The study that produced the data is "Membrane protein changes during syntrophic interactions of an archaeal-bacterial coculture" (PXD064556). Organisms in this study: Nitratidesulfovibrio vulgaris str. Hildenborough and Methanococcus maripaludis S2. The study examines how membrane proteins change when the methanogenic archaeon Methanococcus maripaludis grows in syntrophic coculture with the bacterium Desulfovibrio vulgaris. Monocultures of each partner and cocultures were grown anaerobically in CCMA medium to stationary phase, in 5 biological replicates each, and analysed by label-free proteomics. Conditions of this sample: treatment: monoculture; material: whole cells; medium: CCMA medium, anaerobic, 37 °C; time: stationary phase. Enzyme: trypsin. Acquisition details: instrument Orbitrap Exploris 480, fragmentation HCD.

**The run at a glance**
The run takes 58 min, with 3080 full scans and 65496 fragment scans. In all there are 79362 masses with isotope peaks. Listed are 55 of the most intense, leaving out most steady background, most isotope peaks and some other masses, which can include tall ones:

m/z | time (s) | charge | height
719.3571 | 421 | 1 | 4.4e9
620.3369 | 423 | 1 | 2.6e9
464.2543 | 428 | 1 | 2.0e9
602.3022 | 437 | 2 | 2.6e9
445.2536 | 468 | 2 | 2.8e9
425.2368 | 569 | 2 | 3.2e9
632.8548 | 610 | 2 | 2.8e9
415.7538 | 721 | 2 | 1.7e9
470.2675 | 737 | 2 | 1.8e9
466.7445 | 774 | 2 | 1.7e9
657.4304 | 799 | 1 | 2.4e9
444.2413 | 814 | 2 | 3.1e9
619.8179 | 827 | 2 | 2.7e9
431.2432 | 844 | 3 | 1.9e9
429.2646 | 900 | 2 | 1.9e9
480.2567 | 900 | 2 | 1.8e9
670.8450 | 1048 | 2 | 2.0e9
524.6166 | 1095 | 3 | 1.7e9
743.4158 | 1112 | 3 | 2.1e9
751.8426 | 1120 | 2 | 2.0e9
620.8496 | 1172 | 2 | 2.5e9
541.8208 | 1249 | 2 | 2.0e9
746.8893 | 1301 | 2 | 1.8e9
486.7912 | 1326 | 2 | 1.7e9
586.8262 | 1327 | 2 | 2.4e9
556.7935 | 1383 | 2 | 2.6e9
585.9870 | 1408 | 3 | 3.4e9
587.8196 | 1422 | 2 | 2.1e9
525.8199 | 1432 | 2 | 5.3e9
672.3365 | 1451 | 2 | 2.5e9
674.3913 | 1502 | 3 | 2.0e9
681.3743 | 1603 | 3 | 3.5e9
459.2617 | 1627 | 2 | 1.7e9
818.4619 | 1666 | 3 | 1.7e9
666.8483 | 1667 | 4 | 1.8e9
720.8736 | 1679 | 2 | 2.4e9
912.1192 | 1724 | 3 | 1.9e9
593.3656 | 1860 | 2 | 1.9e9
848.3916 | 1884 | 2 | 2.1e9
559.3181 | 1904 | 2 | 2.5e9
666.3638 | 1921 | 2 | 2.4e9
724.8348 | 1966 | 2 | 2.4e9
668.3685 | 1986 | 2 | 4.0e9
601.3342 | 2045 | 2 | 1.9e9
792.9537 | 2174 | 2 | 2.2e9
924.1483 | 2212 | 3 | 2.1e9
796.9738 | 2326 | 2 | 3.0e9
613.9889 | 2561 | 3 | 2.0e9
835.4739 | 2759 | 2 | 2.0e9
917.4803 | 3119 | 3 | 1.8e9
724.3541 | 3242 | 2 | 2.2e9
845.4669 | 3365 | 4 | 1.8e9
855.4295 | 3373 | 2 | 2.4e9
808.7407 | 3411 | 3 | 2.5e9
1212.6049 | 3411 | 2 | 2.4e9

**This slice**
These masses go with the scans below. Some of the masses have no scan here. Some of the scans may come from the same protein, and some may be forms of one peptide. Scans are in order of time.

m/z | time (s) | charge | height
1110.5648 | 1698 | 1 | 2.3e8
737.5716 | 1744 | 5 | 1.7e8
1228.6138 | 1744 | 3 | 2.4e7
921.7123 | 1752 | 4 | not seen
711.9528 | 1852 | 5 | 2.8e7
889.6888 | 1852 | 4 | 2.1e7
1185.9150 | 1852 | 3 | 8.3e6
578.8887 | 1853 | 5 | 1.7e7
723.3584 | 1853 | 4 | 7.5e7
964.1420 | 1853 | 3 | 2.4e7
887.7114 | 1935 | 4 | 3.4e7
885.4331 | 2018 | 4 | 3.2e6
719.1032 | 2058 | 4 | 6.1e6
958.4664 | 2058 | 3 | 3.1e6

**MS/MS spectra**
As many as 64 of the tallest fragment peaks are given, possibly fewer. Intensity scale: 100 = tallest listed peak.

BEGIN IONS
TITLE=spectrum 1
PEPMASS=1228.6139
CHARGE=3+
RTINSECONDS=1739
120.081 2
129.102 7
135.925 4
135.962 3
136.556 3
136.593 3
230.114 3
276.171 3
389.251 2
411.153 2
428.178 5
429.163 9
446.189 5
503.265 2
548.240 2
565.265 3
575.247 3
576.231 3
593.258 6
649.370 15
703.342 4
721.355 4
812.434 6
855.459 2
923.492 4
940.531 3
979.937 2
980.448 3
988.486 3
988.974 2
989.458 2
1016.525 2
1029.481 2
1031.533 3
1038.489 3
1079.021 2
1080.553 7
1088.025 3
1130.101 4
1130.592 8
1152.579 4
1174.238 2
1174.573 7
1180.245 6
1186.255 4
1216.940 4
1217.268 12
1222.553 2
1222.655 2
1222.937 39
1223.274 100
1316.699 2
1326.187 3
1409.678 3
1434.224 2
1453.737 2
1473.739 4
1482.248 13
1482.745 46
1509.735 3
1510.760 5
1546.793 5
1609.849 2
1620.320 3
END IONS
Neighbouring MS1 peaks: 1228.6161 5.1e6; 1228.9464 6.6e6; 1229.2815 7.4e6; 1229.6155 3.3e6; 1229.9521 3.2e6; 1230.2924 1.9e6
Match: QTTDFKPSEYLDNIGEHVVGHNYVKYPYNKK (very high)
Protein: F420-non-reducing hydrogenase subunit alpha (vhuA, Q6LWL5)
Ion assignments: parent-NH3+++ 13C 1223.27 | y25++ 13C 1482.75 | parent-NH3+++ 1222.94 | y5 649.37 | y25++ 1482.25 | b4-NH3 429.16 | y1-H2O 129.10 | y6 812.43 | b5 593.26 | b4 446.19 | b4-H2O 428.18 | y12 1510.76 | y25-NH3++ 1473.74 | y19++ 1130.10 | b6 721.36 | y15++ 923.49 | b6-H2O 703.34 | b5-NH3 576.23 | y7 940.53 | b5-H2O 575.25 | b26-NH3++ 1509.74 | b2 230.11 | a5 565.27 | imm. F 120.08 | y3 389.25 | y17++ 1016.53 | y13 1609.85 | y10 1316.70 | b19-NH3++ 1079.02 | internal PYNK 503.27 | b18-NH3++ 1029.48 | b17-NH3++ 979.94

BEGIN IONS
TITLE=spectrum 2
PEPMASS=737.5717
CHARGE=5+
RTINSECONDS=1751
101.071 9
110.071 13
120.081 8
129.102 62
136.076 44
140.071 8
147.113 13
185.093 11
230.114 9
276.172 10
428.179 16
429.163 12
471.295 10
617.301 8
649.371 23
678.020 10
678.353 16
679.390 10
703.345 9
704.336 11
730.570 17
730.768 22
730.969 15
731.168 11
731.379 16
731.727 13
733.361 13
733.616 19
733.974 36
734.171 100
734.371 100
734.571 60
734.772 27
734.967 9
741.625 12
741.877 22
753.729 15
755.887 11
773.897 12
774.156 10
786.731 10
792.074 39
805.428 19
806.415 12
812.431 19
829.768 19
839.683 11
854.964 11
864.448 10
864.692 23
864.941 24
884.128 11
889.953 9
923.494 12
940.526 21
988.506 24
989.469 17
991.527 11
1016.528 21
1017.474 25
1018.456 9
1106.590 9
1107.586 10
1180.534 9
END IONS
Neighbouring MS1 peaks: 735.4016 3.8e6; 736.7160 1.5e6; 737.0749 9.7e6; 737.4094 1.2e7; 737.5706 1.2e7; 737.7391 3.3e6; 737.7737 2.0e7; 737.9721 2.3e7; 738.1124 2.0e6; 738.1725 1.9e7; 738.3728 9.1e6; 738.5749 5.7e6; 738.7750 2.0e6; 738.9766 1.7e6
The same neutral mass as scan 1, in a different charge state and at about the same time. Recurring here: scan 1's b2, y5, y6, y7, y15++ and y17++.
Match: QTTDFKPSEYLDNIGEHVVGHNYVKYPYNKK (very high)
Protein: F420-non-reducing hydrogenase subunit alpha (vhuA, Q6LWL5)
Ion assignments: parent-NH3^5 734.17 | parent-NH3^5 13C 734.37 | y1-H2O 129.10 | parent-NH3^5 13C2 734.57 | imm. Y 136.08 | y20+++ 792.07 | parent-H2O^5 733.97 | parent-NH3^5 13C3 734.77 | y25+++ 988.51 | y5 649.37 | y17++ 1016.53 | y7 940.53 | y21+++ 829.77 | y13++ 805.43 | y6 812.43 | b4-H2O 428.18 | y17+++ 13C 678.35 | y19+++ 753.73 | y1 147.11 | imm. H 110.07 | b4-NH3 429.16 | y15++ 923.49 | internal PS 185.09 | y22+++ 884.13 | b6-NH3 704.34 | y14++ 854.96 | y12++ 755.89 | y17+++ 678.02 | internal FK 276.17 | b6-H2O 703.35 | a1 101.07 | b2 230.11 | imm. F 120.08

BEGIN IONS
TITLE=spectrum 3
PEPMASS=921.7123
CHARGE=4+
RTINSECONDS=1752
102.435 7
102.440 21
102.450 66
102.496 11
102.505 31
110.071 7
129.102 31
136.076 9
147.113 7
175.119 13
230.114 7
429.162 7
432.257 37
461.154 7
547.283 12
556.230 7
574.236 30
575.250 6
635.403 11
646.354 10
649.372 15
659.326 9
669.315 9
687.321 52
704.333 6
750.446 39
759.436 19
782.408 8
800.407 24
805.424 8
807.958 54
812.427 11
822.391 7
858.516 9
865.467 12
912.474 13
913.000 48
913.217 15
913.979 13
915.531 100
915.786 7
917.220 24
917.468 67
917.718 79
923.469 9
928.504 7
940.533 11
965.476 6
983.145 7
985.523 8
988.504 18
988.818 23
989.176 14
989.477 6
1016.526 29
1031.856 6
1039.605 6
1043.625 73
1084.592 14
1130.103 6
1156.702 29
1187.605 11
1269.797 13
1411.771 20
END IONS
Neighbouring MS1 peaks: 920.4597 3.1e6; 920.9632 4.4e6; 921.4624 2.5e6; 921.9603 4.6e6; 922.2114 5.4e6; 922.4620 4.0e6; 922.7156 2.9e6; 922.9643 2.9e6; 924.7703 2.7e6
Same neutral mass as scan 1, in a different charge state and at about the same time. The peaks in common include that scan's b2, y5, y6, y7, y17++ and y19++.
Match: QTTDFKPSEYLDNIGEHVVGHNYVKYPYNKK (high)
Protein: F420-non-reducing hydrogenase subunit alpha (vhuA, Q6LWL5)
Ion assignments: parent-NH3++++ 13C 917.72 | parent-NH3++++ 917.47 | y1-H2O 129.10 | y17++ 1016.53 | b7-H2O 800.41 | parent-H2O++++ 917.22 | y25+++ 988.50 | y5 649.37 | y20++ 1187.61 | y6 812.43 | y7 940.53 | imm. Y 136.08 | y13++ 805.42 | b4-NH3 429.16 | b2 230.11 | y1 147.11 | imm. H 110.07 | b6-NH3 704.33 | y19++ 1130.10 | y8 1039.61 | b5-H2O 575.25

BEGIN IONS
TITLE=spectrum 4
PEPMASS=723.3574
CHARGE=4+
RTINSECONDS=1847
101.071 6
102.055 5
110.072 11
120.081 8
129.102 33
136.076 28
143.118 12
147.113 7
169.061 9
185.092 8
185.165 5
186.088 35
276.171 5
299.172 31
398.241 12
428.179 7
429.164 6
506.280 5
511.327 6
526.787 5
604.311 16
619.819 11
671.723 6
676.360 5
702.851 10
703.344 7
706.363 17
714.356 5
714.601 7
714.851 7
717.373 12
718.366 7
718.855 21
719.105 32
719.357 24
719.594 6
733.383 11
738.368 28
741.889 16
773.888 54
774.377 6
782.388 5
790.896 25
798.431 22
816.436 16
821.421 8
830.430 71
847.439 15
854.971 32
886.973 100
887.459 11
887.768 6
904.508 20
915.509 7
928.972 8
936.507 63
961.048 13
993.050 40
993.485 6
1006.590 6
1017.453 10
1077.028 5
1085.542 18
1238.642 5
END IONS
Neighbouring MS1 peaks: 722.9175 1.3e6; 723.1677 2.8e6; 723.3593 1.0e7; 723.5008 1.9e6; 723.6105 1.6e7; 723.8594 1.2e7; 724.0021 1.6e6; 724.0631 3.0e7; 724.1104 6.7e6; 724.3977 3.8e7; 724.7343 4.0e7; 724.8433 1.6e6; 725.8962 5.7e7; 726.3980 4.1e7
Against scan 1, the neutral mass is about 793.42 Da lighter. Shifted by that mass, divided by the ion's charge: that scan's y7 to 147.11 (y1 here), y13 to 816.44 (y7 here), y15++ to 526.79 (y9++ here), y17++ to 619.82 (y11++ here), y19++ to 733.38 (y13++ here).
Match: QTTDFKPSEYLDNIGEHVVGHNYVK (very high)
Protein: F420-non-reducing hydrogenase subunit alpha (vhuA, Q6LWL5)
Ion assignments: y1-H2O 129.10 | parent-NH3++++ 719.11 | imm. Y 136.08 | y14++ 790.90 | parent-NH3++++ 13C 719.36 | parent-H2O++++ 718.86 | y19++ 1085.54 | y7 816.44 | y15++ 847.44 | y6 717.37 | imm. H 110.07 | y11++ 619.82 | y13++ 733.38 | b9-NH3 1017.45 | y16++ 928.97 | imm. F 120.08 | y8 915.51 | y1 147.11 | b6-H2O 703.34 | b4-H2O 428.18 | b4-NH3 429.16 | y17++ 993.49 | y23+++ 887.77 | a1 101.07 | imm. E 102.06 | y11 1238.64 | y9++ 526.79 | y12++ 676.36 | y19-NH3++ 1077.03 | y14-NH3++ 782.39

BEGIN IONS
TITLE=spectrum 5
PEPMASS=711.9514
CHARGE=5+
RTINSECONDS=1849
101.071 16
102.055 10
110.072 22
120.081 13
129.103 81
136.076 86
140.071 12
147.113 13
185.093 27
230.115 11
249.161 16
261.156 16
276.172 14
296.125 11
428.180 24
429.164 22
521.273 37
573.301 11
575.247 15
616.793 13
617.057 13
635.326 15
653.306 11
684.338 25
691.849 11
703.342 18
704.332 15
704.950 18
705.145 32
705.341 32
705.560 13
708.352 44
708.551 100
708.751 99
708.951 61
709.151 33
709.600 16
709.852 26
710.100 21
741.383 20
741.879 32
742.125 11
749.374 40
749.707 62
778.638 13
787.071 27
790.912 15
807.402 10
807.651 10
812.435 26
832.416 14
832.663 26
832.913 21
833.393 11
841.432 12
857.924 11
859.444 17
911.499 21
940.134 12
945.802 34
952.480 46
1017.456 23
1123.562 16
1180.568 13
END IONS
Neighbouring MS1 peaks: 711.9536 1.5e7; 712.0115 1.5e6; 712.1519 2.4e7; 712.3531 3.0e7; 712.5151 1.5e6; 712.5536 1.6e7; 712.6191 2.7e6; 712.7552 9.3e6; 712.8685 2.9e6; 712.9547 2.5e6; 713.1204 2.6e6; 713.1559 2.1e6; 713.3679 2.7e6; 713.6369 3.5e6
Against scan 1, the neutral mass is about 128.10 Da lighter. Recurring here: that scan's b2. Moved by the same mass, divided by the ion's charge: that scan's y3 to 261.16 (y2 here), y5 to 521.27 (y4 here), y6 to 684.34 (y5 here), y7 to 812.44 (y6 here), y15++ to 859.44 (y14++ here).
Match: QTTDFKPSEYLDNIGEHVVGHNYVKYPYNK (very high)
Protein: F420-non-reducing hydrogenase subunit alpha (vhuA, Q6LWL5)
Ion assignments: parent-NH3^5 708.55 | parent-NH3^5 13C 708.75 | imm. Y 136.08 | y1-H2O 129.10 | y19+++ 13C 749.71 | parent-NH3^5 13C2 708.95 | y16++ 952.48 | parent-H2O^5 708.35 | y19+++ 749.37 | y4 521.27 | y24+++ 945.80 | parent-NH3^5 13C3 709.15 | y12++ 13C 741.88 | internal PS 185.09 | y20+++ 787.07 | y6 812.44 | y5 684.34 | b4-H2O 428.18 | b9-NH3 1017.46 | b4-NH3 429.16 | imm. H 110.07 | y7 911.50 | y12++ 741.38 | b6-H2O 703.34 | y14++ 859.44 | a1 101.07 | y2 261.16 | y19++ 1123.56 | b6-NH3 704.33 | b5-H2O 575.25 | y16+++ 635.33 | y13++ 790.91 | internal FK 276.17 | imm. F 120.08 | y1 147.11 | y21+++ 841.43 | y14+++ 573.30 | b2 230.12 | y11++ 691.85 | imm. E 102.06

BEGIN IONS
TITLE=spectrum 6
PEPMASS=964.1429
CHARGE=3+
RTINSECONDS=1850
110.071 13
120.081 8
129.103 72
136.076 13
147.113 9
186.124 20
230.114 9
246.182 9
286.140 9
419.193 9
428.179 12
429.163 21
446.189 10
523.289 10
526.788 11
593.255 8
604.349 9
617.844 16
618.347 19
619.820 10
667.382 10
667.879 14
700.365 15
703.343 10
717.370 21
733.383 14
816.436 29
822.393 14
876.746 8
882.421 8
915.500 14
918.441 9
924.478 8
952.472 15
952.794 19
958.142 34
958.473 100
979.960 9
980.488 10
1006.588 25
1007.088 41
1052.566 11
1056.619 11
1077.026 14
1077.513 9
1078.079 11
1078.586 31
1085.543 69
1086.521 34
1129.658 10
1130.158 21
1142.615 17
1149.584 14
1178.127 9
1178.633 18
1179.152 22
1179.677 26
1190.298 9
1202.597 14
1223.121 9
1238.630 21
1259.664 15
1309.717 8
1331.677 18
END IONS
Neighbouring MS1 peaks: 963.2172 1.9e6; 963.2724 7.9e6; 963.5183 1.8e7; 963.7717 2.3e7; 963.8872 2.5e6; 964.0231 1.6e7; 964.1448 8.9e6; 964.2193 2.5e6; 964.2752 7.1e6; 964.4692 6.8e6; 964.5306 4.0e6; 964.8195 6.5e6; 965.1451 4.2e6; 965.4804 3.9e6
Same neutral mass as scan 4, at another charge and at about the same time. Recurring here: that scan's y6, y7, y8, y9++, y11, y11++, y13++ and y19++.
Match: QTTDFKPSEYLDNIGEHVVGHNYVK (very high)
Protein: F420-non-reducing hydrogenase subunit alpha (vhuA, Q6LWL5)
Ion assignments: parent-NH3+++ 958.47 | y1-H2O 129.10 | y19++ 1085.54 | parent-H2O+++ 958.14 | y7 816.44 | b4-NH3 429.16 | y11 1238.63 | y6 717.37 | y8 915.50 | y13++ 733.38 | y19-NH3++ 1077.03 | y20++ 1149.58 | imm. H 110.07 | imm. Y 136.08 | b4-H2O 428.18 | y9 1052.57 | y9++ 526.79 | b4 446.19 | y11++ 619.82 | b6-H2O 703.34 | y4 523.29 | y1 147.11 | b2 230.11 | y2 246.18 | y21++ 1223.12 | b5 593.26 | imm. F 120.08

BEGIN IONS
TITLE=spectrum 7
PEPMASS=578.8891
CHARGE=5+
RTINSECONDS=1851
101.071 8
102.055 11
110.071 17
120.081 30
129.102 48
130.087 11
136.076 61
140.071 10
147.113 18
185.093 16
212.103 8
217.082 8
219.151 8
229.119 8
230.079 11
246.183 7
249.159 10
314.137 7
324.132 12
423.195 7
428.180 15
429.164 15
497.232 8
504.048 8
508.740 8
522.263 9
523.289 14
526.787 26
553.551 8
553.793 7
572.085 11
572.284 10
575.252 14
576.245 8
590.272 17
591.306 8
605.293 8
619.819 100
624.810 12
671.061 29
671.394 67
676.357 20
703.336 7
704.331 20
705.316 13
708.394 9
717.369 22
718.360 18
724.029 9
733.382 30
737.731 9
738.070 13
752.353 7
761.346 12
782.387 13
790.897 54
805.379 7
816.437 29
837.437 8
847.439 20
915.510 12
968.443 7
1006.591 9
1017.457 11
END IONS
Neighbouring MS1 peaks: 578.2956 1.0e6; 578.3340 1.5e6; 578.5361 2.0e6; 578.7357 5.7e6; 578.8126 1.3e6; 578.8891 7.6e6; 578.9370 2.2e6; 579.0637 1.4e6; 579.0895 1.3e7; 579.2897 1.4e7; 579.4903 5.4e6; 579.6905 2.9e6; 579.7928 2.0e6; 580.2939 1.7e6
The same neutral mass as scan 6, in a different charge state and at about the same time. Shared peaks include that scan's y2, y4, y6, y7, y8, y9++, y11++ and y13++.
Match: QTTDFKPSEYLDNIGEHVVGHNYVK (very high)
Protein: F420-non-reducing hydrogenase subunit alpha (vhuA, Q6LWL5)
Ion assignments: y11++ 619.82 | imm. Y 136.08 | y14++ 790.90 | y1-H2O 129.10 | y13++ 733.38 | imm. F 120.08 | y7 816.44 | y9++ 526.79 | y6 717.37 | y15++ 847.44 | y12++ 676.36 | b6-NH3 704.33 | y1 147.11 | imm. H 110.07 | b10-H2O++ 590.27 | internal PS 185.09 | b4-NH3 429.16 | b4-H2O 428.18 | b5-H2O 575.25 | y4 523.29 | internal PSEYLD 705.32 | y14-NH3++ 782.39 | b13-H2O++ 761.35 | y8 915.51 | internal GEH 324.13 | y1-NH3 130.09 | internal DN 230.08 | b9-NH3 1017.46 | imm. E 102.06 | y19+++ 724.03 | internal LD 229.12 | a1 101.07 | b9-H2O++ 508.74 | b2-H2O 212.10 | internal TD 217.08 | y10++ 591.31 | b6-H2O 703.34 | b3-NH3 314.14 | y2 246.18

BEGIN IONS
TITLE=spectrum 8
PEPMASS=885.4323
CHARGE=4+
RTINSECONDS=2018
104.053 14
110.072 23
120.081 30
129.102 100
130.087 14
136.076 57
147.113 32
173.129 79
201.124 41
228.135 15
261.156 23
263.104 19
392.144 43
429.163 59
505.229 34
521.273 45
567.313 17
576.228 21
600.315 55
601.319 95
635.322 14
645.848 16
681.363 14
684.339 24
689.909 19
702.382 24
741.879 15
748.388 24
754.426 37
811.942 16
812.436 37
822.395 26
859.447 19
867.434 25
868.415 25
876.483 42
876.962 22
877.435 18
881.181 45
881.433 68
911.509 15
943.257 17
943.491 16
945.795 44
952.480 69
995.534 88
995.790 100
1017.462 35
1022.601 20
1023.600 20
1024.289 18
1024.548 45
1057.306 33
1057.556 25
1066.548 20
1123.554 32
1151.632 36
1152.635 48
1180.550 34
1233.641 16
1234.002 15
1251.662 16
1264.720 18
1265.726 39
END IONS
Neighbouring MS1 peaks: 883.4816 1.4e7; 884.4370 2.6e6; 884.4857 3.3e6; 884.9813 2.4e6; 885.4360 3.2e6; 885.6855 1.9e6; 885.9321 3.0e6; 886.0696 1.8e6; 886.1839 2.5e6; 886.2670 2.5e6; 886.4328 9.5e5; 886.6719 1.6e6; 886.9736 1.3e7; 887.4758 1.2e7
Relative to scan 5, the neutral mass is about 17.02 Da lighter. Shared peaks include that scan's y5, y6, y7, y14++, y16++, y16+++, y19++ and y24+++.
Match: (-17.03)-QTTDFKPSEYLDNIGEHVVGHNYVKYPYNK (high)
Protein: F420-non-reducing hydrogenase subunit alpha (vhuA, Q6LWL5)
Ion assignments: y1-H2O 129.10 | y16++ 952.48 | parent-NH3++++ 13C 881.43 | b4 429.16 | imm. Y 136.08 | y4 521.27 | parent-NH3++++ 881.18 | y24+++ 945.80 | y6 812.44 | b9 1017.46 | y19++ 1123.55 | y1 147.11 | imm. F 120.08 | b22+++ 822.40 | y8-NH3 1057.56 | y5 684.34 | imm. H 110.07 | y2 261.16 | b5 576.23 | y14++ 859.45 | y7 911.51 | y16+++ 635.32 | y1-NH3 130.09

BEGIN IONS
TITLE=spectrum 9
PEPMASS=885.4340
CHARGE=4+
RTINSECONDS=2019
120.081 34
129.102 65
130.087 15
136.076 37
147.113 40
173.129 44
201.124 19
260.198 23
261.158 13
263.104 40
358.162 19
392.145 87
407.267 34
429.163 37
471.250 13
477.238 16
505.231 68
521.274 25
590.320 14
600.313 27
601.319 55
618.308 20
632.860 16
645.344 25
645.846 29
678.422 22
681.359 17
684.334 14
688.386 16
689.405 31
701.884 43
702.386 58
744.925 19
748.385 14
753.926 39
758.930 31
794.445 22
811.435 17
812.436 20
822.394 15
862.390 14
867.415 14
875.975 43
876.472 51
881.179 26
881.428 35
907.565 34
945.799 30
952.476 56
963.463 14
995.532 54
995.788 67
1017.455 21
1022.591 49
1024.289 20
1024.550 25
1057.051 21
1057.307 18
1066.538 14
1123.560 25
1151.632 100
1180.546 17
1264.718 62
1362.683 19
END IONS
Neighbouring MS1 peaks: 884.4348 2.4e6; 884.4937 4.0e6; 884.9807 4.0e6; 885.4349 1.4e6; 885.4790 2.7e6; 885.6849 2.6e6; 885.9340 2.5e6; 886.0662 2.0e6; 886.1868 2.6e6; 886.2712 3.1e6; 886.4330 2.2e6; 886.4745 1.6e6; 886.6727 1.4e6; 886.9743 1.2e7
The same precursor as scan 8 and at about the same time. The peaks in common include that scan's y1, y2, y4, y5, y6, y16++, y19++ and y24+++.
Match: (-17.03)-QTTDFKPSEYLDNIGEHVVGHNYVKYPYNK (high)
Protein: F420-non-reducing hydrogenase subunit alpha (vhuA, Q6LWL5)
Ion assignments: y1-H2O 129.10 | y16++ 952.48 | y1 147.11 | b4 429.16 | imm. Y 136.08 | parent-NH3++++ 13C 881.43 | imm. F 120.08 | y24+++ 945.80 | parent-NH3++++ 881.18 | y19++ 1123.56 | y4 521.27 | y18-H2O++ 1057.05 | b9 1017.46 | y6 812.44 | b22+++ 822.39 | y1-NH3 130.09 | y5 684.33 | y2 261.16

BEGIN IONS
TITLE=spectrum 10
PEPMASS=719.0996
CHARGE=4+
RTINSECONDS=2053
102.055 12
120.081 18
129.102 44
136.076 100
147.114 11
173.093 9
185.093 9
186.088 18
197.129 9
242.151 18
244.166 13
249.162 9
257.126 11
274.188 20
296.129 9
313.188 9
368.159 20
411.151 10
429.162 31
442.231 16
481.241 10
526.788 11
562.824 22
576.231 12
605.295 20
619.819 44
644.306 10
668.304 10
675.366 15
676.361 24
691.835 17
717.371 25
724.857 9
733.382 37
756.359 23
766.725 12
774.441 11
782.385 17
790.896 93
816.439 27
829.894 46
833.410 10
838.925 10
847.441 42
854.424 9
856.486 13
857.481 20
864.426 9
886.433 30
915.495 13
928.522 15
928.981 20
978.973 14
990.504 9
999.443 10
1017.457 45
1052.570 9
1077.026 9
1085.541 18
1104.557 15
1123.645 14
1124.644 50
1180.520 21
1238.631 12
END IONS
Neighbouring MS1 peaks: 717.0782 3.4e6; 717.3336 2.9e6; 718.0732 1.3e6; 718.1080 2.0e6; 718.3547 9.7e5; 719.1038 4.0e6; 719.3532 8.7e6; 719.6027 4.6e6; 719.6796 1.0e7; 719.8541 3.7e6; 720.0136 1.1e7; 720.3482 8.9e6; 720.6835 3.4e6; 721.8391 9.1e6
Relative to scan 4, this peptide measures about 17.03 Da lighter. The peaks in common include that scan's y11, y11++, y12++, y13++, y14++, y15++, y16++ and y19++.
Match: (-17.03)-QTTDFKPSEYLDNIGEHVVGHNYVK (very high)
Protein: F420-non-reducing hydrogenase subunit alpha (vhuA, Q6LWL5)
Ion assignments: imm. Y 136.08 | y14++ 790.90 | b9 1017.46 | y1-H2O 129.10 | y11++ 619.82 | y15++ 847.44 | y13++ 733.38 | b4 429.16 | y7 816.44 | y6 717.37 | y12++ 676.36 | b10 1180.52 | y16++ 928.98 | imm. F 120.08 | y19++ 1085.54 | y14-NH3++ 782.39 | internal KPSE 442.23 | imm. E 102.06 | b5 576.23 | y11 1238.63 | y20+++ 766.73 | y1 147.11 | y9++ 526.79 | b9-H2O 999.44 | y15-NH3++ 838.93 | b4-H2O 411.15 | y9 1052.57 | internal KPS 313.19 | a2 185.09 | b3-H2O 296.13 | y19-NH3++ 1077.03

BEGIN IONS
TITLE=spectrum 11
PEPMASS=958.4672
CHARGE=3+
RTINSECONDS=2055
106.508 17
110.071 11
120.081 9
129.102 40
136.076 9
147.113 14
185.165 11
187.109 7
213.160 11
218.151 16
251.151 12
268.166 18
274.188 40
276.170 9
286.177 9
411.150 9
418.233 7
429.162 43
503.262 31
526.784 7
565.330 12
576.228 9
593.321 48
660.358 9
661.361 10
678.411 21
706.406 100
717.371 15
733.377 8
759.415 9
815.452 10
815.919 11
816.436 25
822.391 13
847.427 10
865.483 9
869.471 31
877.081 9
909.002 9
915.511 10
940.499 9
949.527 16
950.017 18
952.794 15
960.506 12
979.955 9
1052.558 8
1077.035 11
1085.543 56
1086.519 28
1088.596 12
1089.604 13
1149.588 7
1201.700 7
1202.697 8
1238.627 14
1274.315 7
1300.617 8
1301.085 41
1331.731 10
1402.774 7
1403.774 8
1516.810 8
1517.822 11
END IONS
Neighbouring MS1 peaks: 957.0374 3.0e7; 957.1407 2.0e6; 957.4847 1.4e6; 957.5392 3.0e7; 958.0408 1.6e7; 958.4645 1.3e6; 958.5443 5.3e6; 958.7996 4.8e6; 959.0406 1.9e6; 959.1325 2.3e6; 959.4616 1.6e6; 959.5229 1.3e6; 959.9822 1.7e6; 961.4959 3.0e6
Same neutral mass as scan 10, at another charge and at about the same time. Recurring here: scan 10's y6, y7, y9, y9++, y11, y13++, y15++ and y19++.
Match: (-17.03)-QTTDFKPSEYLDNIGEHVVGHNYVK (very high)
Protein: F420-non-reducing hydrogenase subunit alpha (vhuA, Q6LWL5)
Ion assignments: y19++ 1085.54 | b4 429.16 | y1-H2O 129.10 | y7 816.44 | y6 717.37 | parent-NH3+++ 952.79 | y11 1238.63 | y1 147.11 | y19-NH3++ 1077.04 | imm. H 110.07 | y15++ 847.43 | y8 915.51 | y5 660.36 | imm. Y 136.08 | b17++ 979.96 | imm. F 120.08 | b4-H2O 411.15 | b5 576.23 | y13++ 733.38 | y9 1052.56 | y20++ 1149.59 | y9++ 526.78

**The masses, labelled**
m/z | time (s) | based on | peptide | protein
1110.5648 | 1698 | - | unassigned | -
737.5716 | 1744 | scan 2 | QTTDFKPSEYLDNIGEHVVGHNYVKYPYNKK | vhuA
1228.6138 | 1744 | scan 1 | QTTDFKPSEYLDNIGEHVVGHNYVKYPYNKK | vhuA
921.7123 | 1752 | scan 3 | QTTDFKPSEYLDNIGEHVVGHNYVKYPYNKK | vhuA
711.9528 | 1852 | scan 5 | QTTDFKPSEYLDNIGEHVVGHNYVKYPYNK | vhuA
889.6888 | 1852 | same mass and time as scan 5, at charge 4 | QTTDFKPSEYLDNIGEHVVGHNYVKYPYNK | vhuA
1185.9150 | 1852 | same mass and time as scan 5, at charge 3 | QTTDFKPSEYLDNIGEHVVGHNYVKYPYNK | vhuA
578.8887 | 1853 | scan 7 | QTTDFKPSEYLDNIGEHVVGHNYVK | vhuA
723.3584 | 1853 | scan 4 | QTTDFKPSEYLDNIGEHVVGHNYVK | vhuA
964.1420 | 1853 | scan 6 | QTTDFKPSEYLDNIGEHVVGHNYVK | vhuA
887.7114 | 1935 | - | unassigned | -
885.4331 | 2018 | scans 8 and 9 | (-17.03)-QTTDFKPSEYLDNIGEHVVGHNYVKYPYNK | vhuA
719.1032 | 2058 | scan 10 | (-17.03)-QTTDFKPSEYLDNIGEHVVGHNYVK | vhuA
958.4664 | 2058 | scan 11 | (-17.03)-QTTDFKPSEYLDNIGEHVVGHNYVK | vhuA

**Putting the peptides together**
- Scans 1, 2, 3, 4, 5, 6, 7, 8, 9, 10 and 11: 3 peptides of F420-non-reducing hydrogenase subunit alpha (vhuA, Q6LWL5). These scans cover residues 248-278 of its 418 residues.